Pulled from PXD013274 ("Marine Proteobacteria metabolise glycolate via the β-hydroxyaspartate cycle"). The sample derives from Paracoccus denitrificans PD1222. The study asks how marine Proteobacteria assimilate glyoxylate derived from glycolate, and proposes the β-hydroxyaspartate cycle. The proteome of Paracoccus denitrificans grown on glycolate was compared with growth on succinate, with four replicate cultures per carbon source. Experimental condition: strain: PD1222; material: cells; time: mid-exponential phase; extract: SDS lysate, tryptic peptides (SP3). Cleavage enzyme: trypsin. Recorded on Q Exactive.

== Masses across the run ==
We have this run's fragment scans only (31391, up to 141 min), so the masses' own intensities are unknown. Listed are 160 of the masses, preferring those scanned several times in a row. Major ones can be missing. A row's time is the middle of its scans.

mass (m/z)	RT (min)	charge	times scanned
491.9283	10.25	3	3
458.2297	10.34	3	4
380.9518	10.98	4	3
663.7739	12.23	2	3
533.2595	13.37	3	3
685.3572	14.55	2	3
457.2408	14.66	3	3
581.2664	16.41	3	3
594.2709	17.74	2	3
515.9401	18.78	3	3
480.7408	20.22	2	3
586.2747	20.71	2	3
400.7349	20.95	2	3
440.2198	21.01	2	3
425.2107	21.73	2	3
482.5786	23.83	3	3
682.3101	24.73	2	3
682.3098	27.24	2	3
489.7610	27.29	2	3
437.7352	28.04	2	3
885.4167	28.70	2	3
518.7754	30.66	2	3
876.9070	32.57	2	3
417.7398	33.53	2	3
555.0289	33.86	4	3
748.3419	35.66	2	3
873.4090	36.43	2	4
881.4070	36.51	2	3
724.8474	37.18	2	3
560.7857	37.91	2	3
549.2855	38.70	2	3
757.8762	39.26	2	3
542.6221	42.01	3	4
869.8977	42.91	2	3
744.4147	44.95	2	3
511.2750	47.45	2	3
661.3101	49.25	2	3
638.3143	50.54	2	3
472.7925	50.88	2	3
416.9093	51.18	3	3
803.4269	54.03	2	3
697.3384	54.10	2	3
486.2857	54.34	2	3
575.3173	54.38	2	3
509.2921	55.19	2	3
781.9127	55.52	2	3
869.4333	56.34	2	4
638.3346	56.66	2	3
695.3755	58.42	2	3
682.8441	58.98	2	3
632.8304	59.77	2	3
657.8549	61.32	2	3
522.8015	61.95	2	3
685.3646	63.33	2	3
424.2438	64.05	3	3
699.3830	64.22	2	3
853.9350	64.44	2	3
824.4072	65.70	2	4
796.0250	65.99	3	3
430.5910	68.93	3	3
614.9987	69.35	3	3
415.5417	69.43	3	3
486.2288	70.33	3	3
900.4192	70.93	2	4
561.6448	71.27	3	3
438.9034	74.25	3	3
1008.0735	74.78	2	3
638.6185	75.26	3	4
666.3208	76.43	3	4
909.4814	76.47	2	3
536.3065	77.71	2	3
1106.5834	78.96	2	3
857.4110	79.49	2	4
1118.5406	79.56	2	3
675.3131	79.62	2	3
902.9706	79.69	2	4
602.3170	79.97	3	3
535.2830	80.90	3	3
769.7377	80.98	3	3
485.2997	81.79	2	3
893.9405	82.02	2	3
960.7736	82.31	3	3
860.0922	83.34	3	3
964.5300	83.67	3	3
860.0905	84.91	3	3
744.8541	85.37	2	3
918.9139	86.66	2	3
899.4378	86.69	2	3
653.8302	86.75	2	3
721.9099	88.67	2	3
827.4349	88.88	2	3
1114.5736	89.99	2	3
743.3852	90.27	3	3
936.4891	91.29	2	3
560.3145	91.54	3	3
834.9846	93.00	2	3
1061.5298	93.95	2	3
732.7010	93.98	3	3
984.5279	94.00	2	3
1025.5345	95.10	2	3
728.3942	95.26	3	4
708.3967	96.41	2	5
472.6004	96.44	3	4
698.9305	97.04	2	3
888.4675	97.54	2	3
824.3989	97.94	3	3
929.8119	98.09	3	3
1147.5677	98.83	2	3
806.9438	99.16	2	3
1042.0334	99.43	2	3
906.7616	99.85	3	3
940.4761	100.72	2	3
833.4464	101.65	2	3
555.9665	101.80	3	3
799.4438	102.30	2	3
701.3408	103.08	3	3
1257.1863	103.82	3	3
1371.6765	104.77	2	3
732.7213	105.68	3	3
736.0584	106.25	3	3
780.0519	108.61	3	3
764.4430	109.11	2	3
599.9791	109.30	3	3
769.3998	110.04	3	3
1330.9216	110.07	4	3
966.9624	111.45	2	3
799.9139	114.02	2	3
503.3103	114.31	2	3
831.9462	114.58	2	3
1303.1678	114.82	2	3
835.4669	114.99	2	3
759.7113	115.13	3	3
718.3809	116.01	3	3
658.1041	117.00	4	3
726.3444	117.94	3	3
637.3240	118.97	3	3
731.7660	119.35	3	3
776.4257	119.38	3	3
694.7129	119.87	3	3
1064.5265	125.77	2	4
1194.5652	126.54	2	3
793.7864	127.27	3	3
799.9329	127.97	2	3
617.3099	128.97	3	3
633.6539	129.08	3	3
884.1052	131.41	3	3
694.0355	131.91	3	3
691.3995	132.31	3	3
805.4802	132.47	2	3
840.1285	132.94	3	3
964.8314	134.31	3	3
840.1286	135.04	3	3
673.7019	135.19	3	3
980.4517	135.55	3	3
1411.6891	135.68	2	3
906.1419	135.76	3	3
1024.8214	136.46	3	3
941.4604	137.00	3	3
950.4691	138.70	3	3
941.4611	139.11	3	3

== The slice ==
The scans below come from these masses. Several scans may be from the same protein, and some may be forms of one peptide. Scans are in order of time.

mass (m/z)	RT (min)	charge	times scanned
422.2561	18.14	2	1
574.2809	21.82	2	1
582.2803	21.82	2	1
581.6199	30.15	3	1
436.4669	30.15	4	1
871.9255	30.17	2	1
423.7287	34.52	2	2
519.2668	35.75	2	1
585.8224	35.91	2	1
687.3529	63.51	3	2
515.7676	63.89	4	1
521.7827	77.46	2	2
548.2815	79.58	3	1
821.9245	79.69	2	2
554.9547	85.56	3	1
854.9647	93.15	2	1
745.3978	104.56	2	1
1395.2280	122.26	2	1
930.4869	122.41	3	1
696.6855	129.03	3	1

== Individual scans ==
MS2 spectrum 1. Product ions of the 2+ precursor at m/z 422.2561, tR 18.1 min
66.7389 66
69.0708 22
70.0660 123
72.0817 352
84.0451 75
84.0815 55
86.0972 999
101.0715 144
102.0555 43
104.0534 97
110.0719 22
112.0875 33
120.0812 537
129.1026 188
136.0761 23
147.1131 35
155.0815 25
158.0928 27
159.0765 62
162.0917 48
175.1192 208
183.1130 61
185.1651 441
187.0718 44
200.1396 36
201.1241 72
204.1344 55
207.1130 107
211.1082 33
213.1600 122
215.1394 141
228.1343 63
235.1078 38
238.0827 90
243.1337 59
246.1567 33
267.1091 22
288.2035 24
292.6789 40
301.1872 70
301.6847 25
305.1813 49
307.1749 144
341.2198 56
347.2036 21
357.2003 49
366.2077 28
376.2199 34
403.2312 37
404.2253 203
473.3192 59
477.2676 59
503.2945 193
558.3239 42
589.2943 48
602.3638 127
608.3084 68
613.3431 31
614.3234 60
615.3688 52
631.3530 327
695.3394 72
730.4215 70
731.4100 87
Rank 1: IVQVGTAR
Probability correct: 99%
From: ABC transporter related protein (Pden_1901, A1B3A2)
Labelled peaks: y1 at 175.12, y2 at 246.16, y3 at 347.20, y4 at 404.23, y5 at 503.29, y6 at 631.35, y7 at 730.42, b2 at 213.16, b3 at 341.22, y1-17 at 158.09, y6-18 at 613.34, y6-17 at 614.32, y6-18(2+) at 307.17, y7-17(2+) at 357.20, a2 at 185.17, int. GT at 159.08, int. VQ-28 at 200.14, int. VQ at 228.13, imm. V at 72.08, imm. Q-17 at 84.05, imm. L/I at 86.10, imm. Q at 101.07, imm. R-17 at 112.09

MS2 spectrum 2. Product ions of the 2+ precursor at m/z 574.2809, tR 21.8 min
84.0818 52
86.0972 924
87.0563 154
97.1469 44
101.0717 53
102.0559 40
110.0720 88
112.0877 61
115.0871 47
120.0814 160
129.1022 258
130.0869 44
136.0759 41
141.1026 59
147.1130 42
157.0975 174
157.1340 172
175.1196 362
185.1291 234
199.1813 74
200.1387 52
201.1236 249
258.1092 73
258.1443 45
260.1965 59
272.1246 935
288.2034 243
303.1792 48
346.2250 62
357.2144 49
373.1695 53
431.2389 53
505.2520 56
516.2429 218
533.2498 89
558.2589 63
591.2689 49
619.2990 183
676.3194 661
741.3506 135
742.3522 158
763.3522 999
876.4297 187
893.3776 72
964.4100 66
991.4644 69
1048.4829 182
Rank 1: VGDLSGGMQQR
Probability correct: 99%
From: ABC transporter related protein (Pden_1901, A1B3A2)
Labelled peaks: y1 at 175.12, y2 at 303.18, y3 at 431.24, y5 at 619.30, y6 at 676.32, y7 at 763.35, y8 at 876.43, y9 at 991.46, y10 at 1048.48, b2 at 157.10, b3 at 272.12, y7-18(2+) at 373.17, a2 at 129.10, int. LS at 201.12, int. LSG at 258.14, imm. L/I at 86.10, imm. Q at 101.07, imm. R-17 at 112.09

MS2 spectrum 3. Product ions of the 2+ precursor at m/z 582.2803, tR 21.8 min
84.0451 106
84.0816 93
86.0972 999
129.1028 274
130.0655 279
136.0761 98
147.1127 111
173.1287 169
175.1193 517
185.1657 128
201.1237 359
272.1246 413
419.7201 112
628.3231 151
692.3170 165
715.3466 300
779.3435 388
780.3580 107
Against scan 2, the neutral mass is about 16.00 Da heavier. Recurring here: that scan's b3 and y1. Shifted by that mass: scan 2's y6 to 692.32, y7 to 779.34.
Rank 1: VGDLSGGM(ox)QQR
Probability correct: 90%
From: ABC transporter related protein (Pden_1901, A1B3A2)
Labelled peaks: y1 at 175.12, y6 at 692.32, y7 at 779.34, b3 at 272.12, y7-64 at 715.35, a2 at 129.10, int. LS-28 at 173.13, int. LS at 201.12, imm. Q-17 at 84.05, imm. L/I at 86.10

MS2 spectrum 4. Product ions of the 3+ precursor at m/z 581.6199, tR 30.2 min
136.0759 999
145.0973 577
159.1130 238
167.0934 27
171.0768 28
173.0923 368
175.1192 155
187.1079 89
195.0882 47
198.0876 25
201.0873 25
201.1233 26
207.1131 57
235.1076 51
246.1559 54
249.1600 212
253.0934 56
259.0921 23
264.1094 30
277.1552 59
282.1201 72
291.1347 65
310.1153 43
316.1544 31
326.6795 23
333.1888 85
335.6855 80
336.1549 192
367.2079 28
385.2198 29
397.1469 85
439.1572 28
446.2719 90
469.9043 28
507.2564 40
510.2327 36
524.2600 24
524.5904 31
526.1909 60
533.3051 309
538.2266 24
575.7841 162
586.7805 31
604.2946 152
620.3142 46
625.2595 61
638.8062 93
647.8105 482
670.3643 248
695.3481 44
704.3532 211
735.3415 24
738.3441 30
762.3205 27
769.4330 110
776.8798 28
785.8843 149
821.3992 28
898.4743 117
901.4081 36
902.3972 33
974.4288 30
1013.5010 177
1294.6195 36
Rank 1: TAYLSGHDEVHSLSAR
Probability correct: 99%
From: Carboxynorspermidine dehydrogenase (Pden_2955, A1B695)
Labelled peaks: y1 at 175.12, y2 at 246.16, y3 at 333.19, y4 at 446.27, y5 at 533.31, y6 at 670.36, y6(2+) at 335.69, y7 at 769.43, y7(2+) at 385.22, y8 at 898.47, y9 at 1013.50, y9(2+) at 507.26, y10(2+) at 575.78, y11(2+) at 604.29, y12 at 1294.62, y12(2+) at 647.81, y13(2+) at 704.35, y13(3+) at 469.90, y14(2+) at 785.88, y14(3+) at 524.26, y15(2+) at 821.40, b2 at 173.09, b3 at 336.15, b9 at 974.43, y6-18(2+) at 326.68, y12-18(2+) at 638.81, y13-18(2+) at 695.35, y14-18(2+) at 776.88, a2 at 145.10, int. GH-28 at 167.09, int. GH at 195.09, int. LS at 201.12, int. AY-28 at 207.11, int. AY at 235.11, int. YL-28 at 249.16, int. HD at 253.09, int. SGH-18 at 264.11, int. YL at 277.16, int. SGH at 282.12, int. GHD at 310.12, int. SGHD at 397.15, int. GHDE at 439.16, imm. Y at 136.08, y14(3+) M+1 at 524.59

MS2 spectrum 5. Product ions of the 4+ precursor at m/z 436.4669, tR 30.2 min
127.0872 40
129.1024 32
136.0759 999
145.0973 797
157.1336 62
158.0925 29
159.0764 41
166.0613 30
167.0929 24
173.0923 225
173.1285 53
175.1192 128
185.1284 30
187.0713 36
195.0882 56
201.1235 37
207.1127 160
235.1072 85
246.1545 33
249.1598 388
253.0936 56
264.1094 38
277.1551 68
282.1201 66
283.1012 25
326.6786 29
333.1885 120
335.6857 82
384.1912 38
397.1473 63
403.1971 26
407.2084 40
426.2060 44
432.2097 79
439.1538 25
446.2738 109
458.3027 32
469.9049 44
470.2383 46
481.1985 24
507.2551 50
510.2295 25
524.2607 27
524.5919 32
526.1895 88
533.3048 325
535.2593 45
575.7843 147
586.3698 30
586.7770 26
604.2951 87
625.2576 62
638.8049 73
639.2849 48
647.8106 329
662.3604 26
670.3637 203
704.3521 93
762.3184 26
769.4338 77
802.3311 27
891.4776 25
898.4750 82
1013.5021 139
Same neutral mass as scan 4, in a different charge state and at about the same time. The peaks in common include scan 4's y9, y9(2+), y10(2+), y11(2+), y12(2+), y13(2+), y13(3+) and y14(3+).
Rank 1: TAYLSGHDEVHSLSAR
Probability correct: 99%
From: Carboxynorspermidine dehydrogenase (Pden_2955, A1B695)
Labelled peaks: y1 at 175.12, y2 at 246.15, y3 at 333.19, y4 at 446.27, y5 at 533.30, y6 at 670.36, y6(2+) at 335.69, y7 at 769.43, y8 at 898.48, y9 at 1013.50, y9(2+) at 507.26, y10(2+) at 575.78, y10(3+) at 384.19, y11(2+) at 604.30, y11(3+) at 403.20, y12(2+) at 647.81, y12(3+) at 432.21, y13(2+) at 704.35, y13(3+) at 469.90, y14(3+) at 524.26, b2 at 173.09, y1-17 at 158.09, y6-18(2+) at 326.68, y12-18(2+) at 638.80, a2 at 145.10, int. SA at 159.08, int. GH-28 at 167.09, int. LS-28 at 173.13, int. GH at 195.09, int. LS at 201.12, int. AY-28 at 207.11, int. AY at 235.11, int. YL-28 at 249.16, int. HD at 253.09, int. SGH-18 at 264.11, int. YL at 277.16, int. SGH at 282.12, int. SGHD at 397.15, imm. Y at 136.08, y13(3+) M+1 at 470.24, y14(3+) M+1 at 524.59

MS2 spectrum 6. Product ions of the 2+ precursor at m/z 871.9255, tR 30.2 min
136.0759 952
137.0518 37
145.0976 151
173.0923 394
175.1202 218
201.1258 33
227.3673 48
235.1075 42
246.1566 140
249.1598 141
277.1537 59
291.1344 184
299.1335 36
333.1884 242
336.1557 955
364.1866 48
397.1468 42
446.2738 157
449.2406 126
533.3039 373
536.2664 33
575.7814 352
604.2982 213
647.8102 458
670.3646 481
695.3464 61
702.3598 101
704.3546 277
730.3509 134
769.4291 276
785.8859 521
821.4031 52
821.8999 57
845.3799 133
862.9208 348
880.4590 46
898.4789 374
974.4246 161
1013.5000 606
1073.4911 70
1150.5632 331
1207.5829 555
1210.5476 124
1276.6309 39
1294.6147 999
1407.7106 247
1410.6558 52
Same neutral mass as scan 4, in a different charge state and at about the same time. Shared peaks include scan 4's y9, y10(2+), y11(2+), y12, y12(2+), y13(2+), y14(2+) and y15(2+).
Rank 1: TAYLSGHDEVHSLSAR
Probability correct: 99%
From: Carboxynorspermidine dehydrogenase (Pden_2955, A1B695)
Labelled peaks: y1 at 175.12, y2 at 246.16, y3 at 333.19, y4 at 446.27, y5 at 533.30, y6 at 670.36, y7 at 769.43, y8 at 898.48, y9 at 1013.50, y10 at 1150.56, y10(2+) at 575.78, y11 at 1207.58, y11(2+) at 604.30, y12 at 1294.61, y12(2+) at 647.81, y13 at 1407.71, y13(2+) at 704.35, y14(2+) at 785.89, y15(2+) at 821.40, b2 at 173.09, b3 at 336.16, b4 at 449.24, b5 at 536.27, b7 at 730.35, b8 at 845.38, b9 at 974.42, b10 at 1073.49, b11 at 1210.55, b13 at 1410.66, y8-18 at 880.46, y13-18(2+) at 695.35, a2 at 145.10, a7 at 702.36, precursor-18(2+) at 862.92, int. LS at 201.13, int. AY at 235.11, int. YL-28 at 249.16, int. YL at 277.15, int. YLS at 364.19, int. SGHD at 397.15, imm. Y at 136.08, y15(2+) M+1 at 821.90

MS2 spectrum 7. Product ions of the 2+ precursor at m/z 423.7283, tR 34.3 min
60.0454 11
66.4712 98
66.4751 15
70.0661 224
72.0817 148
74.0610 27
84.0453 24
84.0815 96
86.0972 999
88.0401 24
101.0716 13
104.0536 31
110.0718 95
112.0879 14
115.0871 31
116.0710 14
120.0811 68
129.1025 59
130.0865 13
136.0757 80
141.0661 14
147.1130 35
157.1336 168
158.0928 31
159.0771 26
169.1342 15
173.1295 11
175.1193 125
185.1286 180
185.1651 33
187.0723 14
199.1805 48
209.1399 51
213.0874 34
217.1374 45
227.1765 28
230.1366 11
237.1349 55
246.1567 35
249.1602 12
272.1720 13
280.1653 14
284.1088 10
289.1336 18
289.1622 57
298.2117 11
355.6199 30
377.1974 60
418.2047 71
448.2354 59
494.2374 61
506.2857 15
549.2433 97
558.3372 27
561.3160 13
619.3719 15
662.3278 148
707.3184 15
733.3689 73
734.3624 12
Rank 1: IALMEGGR
Probability correct: 99%
From: ABC transporter related protein (Pden_1901, A1B3A2)
Labelled peaks: y1 at 175.12, y3 at 289.16, y4 at 418.20, y5 at 549.24, y6 at 662.33, y7 at 733.37, b2 at 185.13, b3 at 298.21, y1-17 at 158.09, a2 at 157.13, int. EG-28 at 159.08, int. EG at 187.07, imm. E-18 at 84.05, imm. L/I at 86.10, imm. M at 104.05, imm. R-17 at 112.09
Further peaks fit a co-eluting peptide: HVAADPDLAAMR, charge 3, m/z 422.88; its peaks: b2 at 237.13, y3 at 377.20, y4 at 448.24, b5 at 494.24, y5 at 561.32

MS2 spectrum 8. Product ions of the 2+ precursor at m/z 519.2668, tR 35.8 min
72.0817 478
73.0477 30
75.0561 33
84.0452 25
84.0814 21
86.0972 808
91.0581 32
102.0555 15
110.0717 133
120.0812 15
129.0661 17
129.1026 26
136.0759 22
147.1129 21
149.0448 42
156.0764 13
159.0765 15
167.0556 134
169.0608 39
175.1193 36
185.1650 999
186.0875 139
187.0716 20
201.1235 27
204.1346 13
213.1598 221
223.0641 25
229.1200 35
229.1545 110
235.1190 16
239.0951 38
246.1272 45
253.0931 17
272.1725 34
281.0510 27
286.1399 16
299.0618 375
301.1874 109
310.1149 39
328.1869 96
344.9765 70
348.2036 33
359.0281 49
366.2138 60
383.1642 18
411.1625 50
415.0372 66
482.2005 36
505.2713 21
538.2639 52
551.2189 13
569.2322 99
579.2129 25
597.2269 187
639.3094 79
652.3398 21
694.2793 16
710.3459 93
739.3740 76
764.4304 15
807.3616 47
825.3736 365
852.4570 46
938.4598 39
Rank 1: VIDATGDHPL
Probability correct: 99%
From: Carboxynorspermidine dehydrogenase (Pden_2955, A1B695)
Labelled peaks: y2 at 229.15, y3 at 366.21, y5 at 538.26, y6 at 639.31, y7 at 710.35, y8 at 825.37, y9 at 938.46, b2 at 213.16, b3 at 328.19, y3-18 at 348.20, y8-18 at 807.36, a2 at 185.17, int. TG at 159.08, int. DA at 187.07, int. ID-28 at 201.12, int. ID at 229.12, int. HP at 235.12, int. DH at 253.09, int. GDH at 310.11, int. TGDH at 411.16, imm. V at 72.08, imm. L/I at 86.10, imm. H at 110.07

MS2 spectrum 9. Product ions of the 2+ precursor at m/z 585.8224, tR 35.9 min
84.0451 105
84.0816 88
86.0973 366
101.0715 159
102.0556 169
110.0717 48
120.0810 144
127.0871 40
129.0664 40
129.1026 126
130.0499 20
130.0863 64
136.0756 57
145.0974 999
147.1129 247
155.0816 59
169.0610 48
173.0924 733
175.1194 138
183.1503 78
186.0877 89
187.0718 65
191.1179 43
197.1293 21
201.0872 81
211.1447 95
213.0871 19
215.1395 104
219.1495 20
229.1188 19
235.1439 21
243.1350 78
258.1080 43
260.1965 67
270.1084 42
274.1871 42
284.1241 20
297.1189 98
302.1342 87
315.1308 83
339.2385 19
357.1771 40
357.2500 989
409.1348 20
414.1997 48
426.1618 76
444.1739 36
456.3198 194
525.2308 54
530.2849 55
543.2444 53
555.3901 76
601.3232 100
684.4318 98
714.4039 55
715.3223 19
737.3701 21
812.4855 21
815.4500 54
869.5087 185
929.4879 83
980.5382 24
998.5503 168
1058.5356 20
Rank 1: TAEGQEVVPLK
Probability correct: 99%
From: Carboxynorspermidine dehydrogenase (Pden_2955, A1B695)
Labelled peaks: y1 at 147.11, y2 at 260.20, y3 at 357.25, y4 at 456.32, y5 at 555.39, y6 at 684.43, y7 at 812.49, y8 at 869.51, y9 at 998.55, b2 at 173.09, b3 at 302.13, b7 at 715.32, y1-18 at 129.10, y1-17 at 130.09, y3-18 at 339.24, y9-18 at 980.54, b2-18 at 155.08, b3-18 at 284.12, a2 at 145.10, int. EG-18 at 169.06, int. PL-28 at 183.15, int. GQ at 186.09, int. EG at 187.07, int. VP at 197.13, int. AE at 201.09, int. PL at 211.14, int. EV at 229.12, int. QE at 258.11, int. EGQ-18 at 297.12, int. EGQ at 315.13, int. QEV at 357.18, int. GQEV at 414.20, int. EGQE at 444.17, imm. E-18 at 84.05, imm. K-17 at 84.08, imm. L/I at 86.10, imm. Q at 101.07, imm. E at 102.06

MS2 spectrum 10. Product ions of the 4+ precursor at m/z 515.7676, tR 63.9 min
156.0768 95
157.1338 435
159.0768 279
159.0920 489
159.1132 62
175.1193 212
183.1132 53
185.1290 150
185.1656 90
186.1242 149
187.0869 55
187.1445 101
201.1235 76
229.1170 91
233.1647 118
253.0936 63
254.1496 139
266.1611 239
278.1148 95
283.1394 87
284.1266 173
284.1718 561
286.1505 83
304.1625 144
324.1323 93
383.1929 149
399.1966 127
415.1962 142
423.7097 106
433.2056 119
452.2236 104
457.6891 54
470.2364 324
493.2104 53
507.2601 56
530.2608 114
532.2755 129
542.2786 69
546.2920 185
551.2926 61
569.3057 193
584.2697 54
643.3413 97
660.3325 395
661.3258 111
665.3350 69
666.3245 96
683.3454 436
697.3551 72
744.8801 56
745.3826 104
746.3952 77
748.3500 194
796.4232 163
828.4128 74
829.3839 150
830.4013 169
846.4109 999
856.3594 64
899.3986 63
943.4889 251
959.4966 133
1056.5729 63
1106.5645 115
Rank 1: GTLDGKPGEVFIYNVADHK
Probability correct: 99%
From: Carboxynorspermidine dehydrogenase (Pden_2955, A1B695)
Labelled peaks: y2 at 284.17, y3 at 399.20, y4 at 470.24, y5 at 569.31, y6 at 683.35, y7 at 846.41, y7(2+) at 423.71, y8 at 959.50, y9 at 1106.56, y13(2+) at 744.88, b2 at 159.08, y2-18 at 266.16, y4-18 at 452.22, y6-18 at 665.34, y6-17 at 666.32, y7-17 at 829.38, y7-17(2+) at 415.20, b3-18 at 254.15, b11-18(2+) at 542.28, int. GK at 186.12, int. LD-28 at 201.12, int. LD at 229.12, int. DH at 253.09, int. YN at 278.11, int. PGE at 284.13, int. ADH at 324.13, int. PGEV at 383.19, int. GEVF at 433.21, int. PGEVF at 530.26, int. PGEVFI at 643.34

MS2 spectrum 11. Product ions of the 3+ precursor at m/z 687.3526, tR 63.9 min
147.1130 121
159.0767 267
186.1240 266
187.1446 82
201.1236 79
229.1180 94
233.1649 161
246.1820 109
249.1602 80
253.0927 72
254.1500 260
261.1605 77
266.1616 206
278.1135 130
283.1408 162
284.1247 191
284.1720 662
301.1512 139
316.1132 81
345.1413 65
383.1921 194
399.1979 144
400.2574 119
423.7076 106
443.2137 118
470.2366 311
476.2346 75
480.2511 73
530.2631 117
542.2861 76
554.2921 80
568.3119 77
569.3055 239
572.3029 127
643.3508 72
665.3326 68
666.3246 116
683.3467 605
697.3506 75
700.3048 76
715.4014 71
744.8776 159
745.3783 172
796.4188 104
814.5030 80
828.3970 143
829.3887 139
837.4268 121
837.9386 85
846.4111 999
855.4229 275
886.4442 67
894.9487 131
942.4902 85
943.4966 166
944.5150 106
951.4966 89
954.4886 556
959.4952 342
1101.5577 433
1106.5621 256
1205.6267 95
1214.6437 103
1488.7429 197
The same neutral mass as scan 10, in a different charge state and at about the same time. The peaks in common include scan 10's y4, y5, y6, y7, y7(2+), y8, y9 and y13(2+).
Rank 1: GTLDGKPGEVFIYNVADHK
Probability correct: 99%
From: Carboxynorspermidine dehydrogenase (Pden_2955, A1B695)
Labelled peaks: y1 at 147.11, y2 at 284.17, y3 at 399.20, y4 at 470.24, y5 at 569.31, y6 at 683.35, y7 at 846.41, y7(2+) at 423.71, y8 at 959.50, y8(2+) at 480.25, y9 at 1106.56, y10 at 1205.63, y13 at 1488.74, y13(2+) at 744.88, y16(2+) at 894.95, y17(2+) at 951.50, b2 at 159.08, b6 at 572.30, b9 at 855.42, b10 at 954.49, b11 at 1101.56, b12 at 1214.64, y2-18 at 266.16, y6-18 at 665.33, y6-17 at 666.32, y7-18 at 828.40, y7-17 at 829.39, y16-17(2+) at 886.44, y17-18(2+) at 942.49, b3-18 at 254.15, b6-18 at 554.29, int. GK at 186.12, int. LD-28 at 201.12, int. LD at 229.12, int. FI-28 at 233.16, int. DH at 253.09, int. FI at 261.16, int. YN at 278.11, int. PGE at 284.12, int. DGK at 301.15, int. PGEV at 383.19, int. PGEVF at 530.26, y13(2+) M+1 at 745.38

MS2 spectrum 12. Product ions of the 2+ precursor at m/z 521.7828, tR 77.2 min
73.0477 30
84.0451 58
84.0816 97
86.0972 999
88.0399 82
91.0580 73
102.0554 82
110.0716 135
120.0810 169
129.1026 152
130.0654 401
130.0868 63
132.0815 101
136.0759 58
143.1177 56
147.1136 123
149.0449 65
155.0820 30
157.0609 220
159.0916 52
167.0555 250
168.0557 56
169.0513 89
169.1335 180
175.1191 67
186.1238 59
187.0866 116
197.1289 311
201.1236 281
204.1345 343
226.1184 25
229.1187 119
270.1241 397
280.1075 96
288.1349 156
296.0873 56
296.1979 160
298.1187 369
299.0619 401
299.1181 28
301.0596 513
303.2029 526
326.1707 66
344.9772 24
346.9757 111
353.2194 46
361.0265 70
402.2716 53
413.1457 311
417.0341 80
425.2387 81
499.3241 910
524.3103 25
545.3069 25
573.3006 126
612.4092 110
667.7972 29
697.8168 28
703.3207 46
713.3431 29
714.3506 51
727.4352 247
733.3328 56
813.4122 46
Rank 1: EWDLPVVGK
Probability correct: 99%
From: Carboxynorspermidine dehydrogenase (Pden_2955, A1B695)
Labelled peaks: y1 at 147.11, y2 at 204.13, y3 at 303.20, y4 at 402.27, y5 at 499.32, y6 at 612.41, y7 at 727.44, y1-18 at 129.10, y1-17 at 130.09, y2-18 at 186.12, b2-18 at 298.12, b3-18 at 413.15, a1 at 102.06, a2 at 288.13, int. PV-28 at 169.13, int. PV at 197.13, int. DL-28 at 201.12, int. DL at 229.12, int. PVV at 296.20, int. DLP at 326.17, int. PVVG at 353.22, int. DLPV at 425.24, imm. E-18 at 84.05, imm. K-17 at 84.08, imm. L/I at 86.10, imm. D at 88.04, imm. W at 159.09

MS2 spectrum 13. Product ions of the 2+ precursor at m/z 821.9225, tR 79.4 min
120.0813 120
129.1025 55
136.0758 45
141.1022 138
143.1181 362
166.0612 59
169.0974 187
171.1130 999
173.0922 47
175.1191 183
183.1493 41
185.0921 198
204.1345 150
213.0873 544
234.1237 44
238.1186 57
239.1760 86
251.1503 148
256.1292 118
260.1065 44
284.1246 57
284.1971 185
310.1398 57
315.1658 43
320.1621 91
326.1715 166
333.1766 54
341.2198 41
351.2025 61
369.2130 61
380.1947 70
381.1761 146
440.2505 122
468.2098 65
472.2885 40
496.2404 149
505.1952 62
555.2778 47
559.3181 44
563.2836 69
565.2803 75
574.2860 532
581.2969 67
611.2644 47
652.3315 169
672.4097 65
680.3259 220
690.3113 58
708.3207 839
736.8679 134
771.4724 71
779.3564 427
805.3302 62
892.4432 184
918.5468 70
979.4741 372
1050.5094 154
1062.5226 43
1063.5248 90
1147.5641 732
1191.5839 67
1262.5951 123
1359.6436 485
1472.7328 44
Rank 1: AVLPDPASLAPDYEGK
Probability correct: 99%
From: Carboxynorspermidine dehydrogenase (Pden_2955, A1B695)
Labelled peaks: y2 at 204.13, y3 at 333.18, y4 at 496.24, y5 at 611.26, y6 at 708.32, y7 at 779.36, y8 at 892.44, y9 at 979.47, y10 at 1050.51, y11 at 1147.56, y11(2+) at 574.29, y12 at 1262.60, y13 at 1359.64, y13(2+) at 680.33, y14 at 1472.73, y14(2+) at 736.87, b2 at 171.11, b3 at 284.20, y1-18 at 129.10, y3-18 at 315.17, y6-18 at 690.31, y11-18(2+) at 565.28, a2 at 143.12, int. PA-28 at 141.10, int. PA at 169.10, int. PD-28 at 185.09, int. PD at 213.09, int. PAS-18 at 238.12, int. PAS at 256.13, int. DPA at 284.12, int. PDP at 310.14, int. LPD at 326.17, int. PASL at 369.21, int. PDPA at 381.18, int. PASLA at 440.25, int. PDPAS at 468.21, int. PDYE at 505.20, int. PDPASL at 581.30, imm. Y at 136.08

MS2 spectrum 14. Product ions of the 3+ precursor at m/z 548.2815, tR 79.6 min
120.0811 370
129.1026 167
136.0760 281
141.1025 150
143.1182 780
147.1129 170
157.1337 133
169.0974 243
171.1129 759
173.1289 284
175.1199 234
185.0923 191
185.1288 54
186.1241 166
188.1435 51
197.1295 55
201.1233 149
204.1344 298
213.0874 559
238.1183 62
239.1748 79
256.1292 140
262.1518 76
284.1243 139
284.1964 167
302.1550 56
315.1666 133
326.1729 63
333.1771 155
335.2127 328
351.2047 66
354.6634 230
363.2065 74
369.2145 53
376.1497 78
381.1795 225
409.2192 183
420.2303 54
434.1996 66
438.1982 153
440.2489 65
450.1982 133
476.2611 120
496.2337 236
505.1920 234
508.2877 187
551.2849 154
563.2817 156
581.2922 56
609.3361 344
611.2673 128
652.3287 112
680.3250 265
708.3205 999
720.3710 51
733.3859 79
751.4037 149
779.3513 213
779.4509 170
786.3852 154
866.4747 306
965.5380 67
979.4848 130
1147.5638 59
The same neutral mass as scan 13, in a different charge state and at about the same time. Recurring here: scan 13's b3, y2, y3, y5, y6, y7, y11 and y13(2+).
Rank 1: AVLPDPASLAPDYEGK
Probability correct: 99%
From: Carboxynorspermidine dehydrogenase (Pden_2955, A1B695)
Labelled peaks: y1 at 147.11, y2 at 204.13, y3 at 333.18, y5 at 611.27, y6 at 708.32, y6(2+) at 354.66, y7 at 779.35, y11 at 1147.56, y13(2+) at 680.33, b2 at 171.11, b3 at 284.20, b8 at 751.40, y1-18 at 129.10, y2-18 at 186.12, y3-18 at 315.17, y7-18(2+) at 381.18, b8-18 at 733.39, a2 at 143.12, int. PA-28 at 141.10, int. LA-28 at 157.13, int. PA at 169.10, int. SL-28 at 173.13, int. PD-28 at 185.09, int. LA at 185.13, int. SL at 201.12, int. PD at 213.09, int. PAS-18 at 238.12, int. PAS at 256.13, int. DPA at 284.12, int. LPD at 326.17, int. PASL at 369.21, int. PDY at 376.15, int. PASLA at 440.25, int. PDYE at 505.19, int. PDPASL at 581.29, imm. Y at 136.08

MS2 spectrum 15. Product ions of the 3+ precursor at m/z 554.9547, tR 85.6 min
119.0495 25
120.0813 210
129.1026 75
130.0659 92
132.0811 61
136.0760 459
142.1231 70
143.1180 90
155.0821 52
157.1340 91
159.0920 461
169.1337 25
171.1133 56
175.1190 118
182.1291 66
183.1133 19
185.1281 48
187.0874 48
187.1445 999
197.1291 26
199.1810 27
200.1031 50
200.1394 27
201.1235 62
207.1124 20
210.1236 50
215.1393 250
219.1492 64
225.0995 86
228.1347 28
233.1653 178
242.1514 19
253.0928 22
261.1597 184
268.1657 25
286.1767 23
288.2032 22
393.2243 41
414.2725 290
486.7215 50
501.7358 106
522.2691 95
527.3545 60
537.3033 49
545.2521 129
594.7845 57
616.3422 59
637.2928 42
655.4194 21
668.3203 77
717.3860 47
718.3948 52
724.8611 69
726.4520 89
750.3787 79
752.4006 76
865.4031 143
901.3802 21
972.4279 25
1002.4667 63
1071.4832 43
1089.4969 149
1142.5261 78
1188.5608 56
Rank 1: TIIFVSHDLDEAFR
Probability correct: 99%
From: ABC transporter related protein (Pden_1901, A1B3A2)
Labelled peaks: y1 at 175.12, y3 at 393.22, y4 at 522.27, y5 at 637.29, y6 at 750.38, y7 at 865.40, y8 at 1002.47, y8(2+) at 501.74, y9 at 1089.50, y9(2+) at 545.25, y10 at 1188.56, y10(2+) at 594.78, y11(2+) at 668.32, y12(2+) at 724.86, b2 at 215.14, y9-18 at 1071.48, b2-18 at 197.13, a2 at 187.14, int. SH at 225.10, int. IF-28 at 233.17, int. HD at 253.09, int. IF at 261.16, imm. F at 120.08
Further peaks fit a co-eluting peptide: VAAQHSQDYAAWYAQIPGLK, charge 4, m/z 555.03; its peaks: b2 at 171.11, b3 at 242.15, y4 at 414.27, y5 at 527.35, y7 at 726.45, b11 at 1142.53

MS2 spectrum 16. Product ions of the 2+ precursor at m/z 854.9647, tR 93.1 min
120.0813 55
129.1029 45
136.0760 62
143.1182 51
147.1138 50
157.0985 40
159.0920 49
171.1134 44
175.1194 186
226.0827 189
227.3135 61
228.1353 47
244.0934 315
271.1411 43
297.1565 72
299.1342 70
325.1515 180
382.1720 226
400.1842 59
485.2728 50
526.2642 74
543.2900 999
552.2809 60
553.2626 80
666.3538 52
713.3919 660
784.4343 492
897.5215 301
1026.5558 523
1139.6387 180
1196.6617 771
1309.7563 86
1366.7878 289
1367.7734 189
Rank 1: ENVGLGLELAGIPAAER
Probability correct: 99%
From: ABC transporter related protein (Pden_1901, A1B3A2)
Labelled peaks: y1 at 175.12, y5 at 543.29, y7 at 713.39, y8 at 784.43, y9 at 897.52, y10 at 1026.56, y11 at 1139.64, y12 at 1196.66, y13 at 1309.76, y14 at 1366.79, b2 at 244.09, b4 at 400.18, y5-17 at 526.26, b2-18 at 226.08, b3-18 at 325.15, b4-18 at 382.17, b6-18 at 552.28, b6-17 at 553.26, b7-17 at 666.35, int. VG-28 at 129.10, int. GL-28 at 143.12, int. VG at 157.10, int. GL at 171.11, int. GLG at 228.14, int. NVG at 271.14

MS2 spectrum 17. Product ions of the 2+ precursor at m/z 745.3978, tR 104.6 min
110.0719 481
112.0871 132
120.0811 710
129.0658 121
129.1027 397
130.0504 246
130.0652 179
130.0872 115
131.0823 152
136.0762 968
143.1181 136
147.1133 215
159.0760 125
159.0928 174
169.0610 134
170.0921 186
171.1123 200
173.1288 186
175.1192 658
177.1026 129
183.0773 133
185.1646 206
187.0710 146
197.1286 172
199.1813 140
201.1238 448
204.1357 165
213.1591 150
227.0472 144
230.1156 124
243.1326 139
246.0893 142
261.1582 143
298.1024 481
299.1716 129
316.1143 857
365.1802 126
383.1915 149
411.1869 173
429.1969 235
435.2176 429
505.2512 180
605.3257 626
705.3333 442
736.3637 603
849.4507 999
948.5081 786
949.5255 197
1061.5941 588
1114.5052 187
Rank 1: EGEILVLMGLSGSGK
Probability correct: 99%
From: ABC transporter related protein (Pden_1901, A1B3A2)
Labelled peaks: y1 at 147.11, y2 at 204.14, y5 at 435.22, y7 at 605.33, y8 at 736.36, y9 at 849.45, y10 at 948.51, y11 at 1061.59, b2 at 187.07, b3 at 316.11, b4 at 429.20, y1-18 at 129.10, y1-17 at 130.09, b2-18 at 169.06, b3-18 at 298.10, b4-18 at 411.19, a2 at 159.08, int. GL-28 at 143.12, int. GL at 171.11, int. LS-28 at 173.13, int. LV-28 at 185.16, int. LS at 201.12, int. LV at 213.16, int. EI at 243.13

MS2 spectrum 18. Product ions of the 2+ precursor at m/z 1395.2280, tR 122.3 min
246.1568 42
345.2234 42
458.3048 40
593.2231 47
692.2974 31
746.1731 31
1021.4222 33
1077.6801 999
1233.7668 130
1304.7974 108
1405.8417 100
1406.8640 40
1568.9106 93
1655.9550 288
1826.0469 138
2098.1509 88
Rank 1: DAYNEVGSQGISYTAGVPPVAAAILVAR
Probability correct: 90%
From: Carboxynorspermidine dehydrogenase (Pden_2955, A1B695)
Labelled peaks: y2 at 246.16, y3 at 345.22, y4 at 458.30, y11 at 1077.68, y13 at 1233.77, y14 at 1304.80, y15 at 1405.84, y16 at 1568.91, y17 at 1655.96, y19 at 1826.05, y22 at 2098.15, b5 at 593.22, b6 at 692.30, b10 at 1021.42

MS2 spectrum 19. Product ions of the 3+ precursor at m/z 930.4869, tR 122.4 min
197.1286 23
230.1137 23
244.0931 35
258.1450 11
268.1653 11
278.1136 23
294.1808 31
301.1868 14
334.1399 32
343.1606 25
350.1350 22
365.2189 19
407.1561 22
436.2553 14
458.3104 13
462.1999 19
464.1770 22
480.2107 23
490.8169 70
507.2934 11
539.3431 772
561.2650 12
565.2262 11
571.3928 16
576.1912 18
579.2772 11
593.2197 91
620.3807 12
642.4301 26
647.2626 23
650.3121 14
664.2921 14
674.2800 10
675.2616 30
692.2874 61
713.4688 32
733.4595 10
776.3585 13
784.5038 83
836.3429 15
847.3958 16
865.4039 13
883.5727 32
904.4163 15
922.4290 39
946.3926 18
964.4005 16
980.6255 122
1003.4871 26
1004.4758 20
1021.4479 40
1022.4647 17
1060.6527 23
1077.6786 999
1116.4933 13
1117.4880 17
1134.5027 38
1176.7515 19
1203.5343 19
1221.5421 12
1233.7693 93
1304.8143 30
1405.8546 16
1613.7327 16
The same neutral mass as scan 18, at another charge and at about the same time. Recurring here: that scan's b5, b6, y4, y11, y13, y14 and y15.
Rank 1: DAYNEVGSQGISYTAGVPPVAAAILVAR
Probability correct: 99%
From: Carboxynorspermidine dehydrogenase (Pden_2955, A1B695)
Labelled peaks: y4 at 458.31, y5 at 571.39, y6 at 642.43, y7 at 713.47, y8 at 784.50, y9 at 883.57, y10 at 980.63, y10(2+) at 490.82, y11 at 1077.68, y11(2+) at 539.34, y12 at 1176.75, y13 at 1233.77, y14 at 1304.81, y15 at 1405.85, b3 at 350.14, b4 at 464.18, b5 at 593.22, b6 at 692.29, b8 at 836.34, b9 at 964.40, b11 at 1134.50, b12 at 1221.54, y11-17 at 1060.65, b5-17 at 576.19, b6-18 at 674.28, b6-17 at 675.26, b9-18 at 946.39, b11-18 at 1116.49, b11-17 at 1117.49, b12-18 at 1203.53, a5 at 565.23, a6 at 664.29, int. VP at 197.13, int. TAG at 230.11, int. NE at 244.09, int. GIS at 258.15, int. PVA at 268.17, int. YN at 278.11, int. VPP at 294.18, int. NEV at 343.16, int. PPVA at 365.22, int. YNE at 407.16, int. PPVAA at 436.26, int. PPVAAA at 507.29

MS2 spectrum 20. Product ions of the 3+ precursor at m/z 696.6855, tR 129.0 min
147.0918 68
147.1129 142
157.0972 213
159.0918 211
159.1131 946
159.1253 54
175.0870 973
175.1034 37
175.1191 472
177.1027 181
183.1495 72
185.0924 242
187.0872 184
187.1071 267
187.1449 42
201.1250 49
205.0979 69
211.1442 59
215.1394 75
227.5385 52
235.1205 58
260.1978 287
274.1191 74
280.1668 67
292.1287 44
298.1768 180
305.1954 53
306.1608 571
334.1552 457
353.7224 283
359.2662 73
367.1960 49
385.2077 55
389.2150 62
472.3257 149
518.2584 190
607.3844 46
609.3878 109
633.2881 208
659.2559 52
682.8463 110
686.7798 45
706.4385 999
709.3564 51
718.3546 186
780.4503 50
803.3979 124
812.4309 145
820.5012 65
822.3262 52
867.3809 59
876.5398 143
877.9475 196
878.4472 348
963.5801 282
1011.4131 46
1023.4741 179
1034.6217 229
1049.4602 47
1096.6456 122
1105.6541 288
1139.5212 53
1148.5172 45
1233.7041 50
Rank 1: FWMGFGEHYINVFTVLK
Probability correct: 99%
From: Carboxynorspermidine dehydrogenase (Pden_2955, A1B695)
Labelled peaks: y1 at 147.11, y2 at 260.20, y3 at 359.27, y5 at 607.38, y6 at 706.44, y6(2+) at 353.72, y7 at 820.50, y9 at 1096.65, y10 at 1233.70, y14(2+) at 812.43, y15(2+) at 877.95, b2 at 334.16, a2 at 306.16, imm. W at 159.09, y15(2+) M+1 at 878.45
Further peaks fit a co-eluting peptide: SPLSLAEEHVATEAMLAASGIPHAILR, charge 4, m/z 696.87; its peaks: y1 at 175.12, b2 at 185.09, b3 at 298.18, b4 at 385.21, y4 at 472.33, y5 at 609.39, y8 at 876.54, y9 at 963.58, y11 at 1105.65

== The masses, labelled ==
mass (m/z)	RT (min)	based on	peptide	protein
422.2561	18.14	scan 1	IVQVGTAR	ABC transporter related protein (A1B3A2)
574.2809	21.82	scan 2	VGDLSGGMQQR	ABC transporter related protein (A1B3A2)
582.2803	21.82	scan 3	VGDLSGGM(ox)QQR	ABC transporter related protein (A1B3A2)
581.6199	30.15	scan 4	TAYLSGHDEVHSLSAR	Carboxynorspermidine dehydrogenase (A1B695)
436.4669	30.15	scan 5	TAYLSGHDEVHSLSAR	Carboxynorspermidine dehydrogenase (A1B695)
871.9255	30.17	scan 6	TAYLSGHDEVHSLSAR	Carboxynorspermidine dehydrogenase (A1B695)
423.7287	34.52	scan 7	IALMEGGR	ABC transporter related protein (A1B3A2)
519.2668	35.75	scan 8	VIDATGDHPL	Carboxynorspermidine dehydrogenase (A1B695)
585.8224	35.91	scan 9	TAEGQEVVPLK	Carboxynorspermidine dehydrogenase (A1B695)
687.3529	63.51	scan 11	GTLDGKPGEVFIYNVADHK	Carboxynorspermidine dehydrogenase (A1B695)
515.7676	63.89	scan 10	GTLDGKPGEVFIYNVADHK	Carboxynorspermidine dehydrogenase (A1B695)
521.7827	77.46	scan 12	EWDLPVVGK	Carboxynorspermidine dehydrogenase (A1B695)
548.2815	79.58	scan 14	AVLPDPASLAPDYEGK	Carboxynorspermidine dehydrogenase (A1B695)
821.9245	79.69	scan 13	AVLPDPASLAPDYEGK	Carboxynorspermidine dehydrogenase (A1B695)
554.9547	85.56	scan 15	TIIFVSHDLDEAFR	ABC transporter related protein (A1B3A2)
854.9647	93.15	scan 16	ENVGLGLELAGIPAAER	ABC transporter related protein (A1B3A2)
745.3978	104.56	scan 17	EGEILVLMGLSGSGK	ABC transporter related protein (A1B3A2)
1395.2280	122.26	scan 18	DAYNEVGSQGISYTAGVPPVAAAILVAR	Carboxynorspermidine dehydrogenase (A1B695)
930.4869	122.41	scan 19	DAYNEVGSQGISYTAGVPPVAAAILVAR	Carboxynorspermidine dehydrogenase (A1B695)
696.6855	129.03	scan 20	FWMGFGEHYINVFTVLK	Carboxynorspermidine dehydrogenase (A1B695)

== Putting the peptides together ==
- Scans 1, 2, 3, 7, 15, 16 and 17: 6 peptides of ABC transporter related protein (Pden_1901, A1B3A2). These scans cover residues 60-74, 136-152, 173-183, 228-241 and 246-261 of its 352 residues.
- Scans 4, 5, 6, 8, 9, 10, 11, 12, 13, 14, 18, 19 and 20: 8 peptides of Carboxynorspermidine dehydrogenase (Pden_2955, A1B695). These scans cover residues 221-229, 231-246, 254-270, 282-292, 296-311, 320-366 and 398-407 of its 407 residues.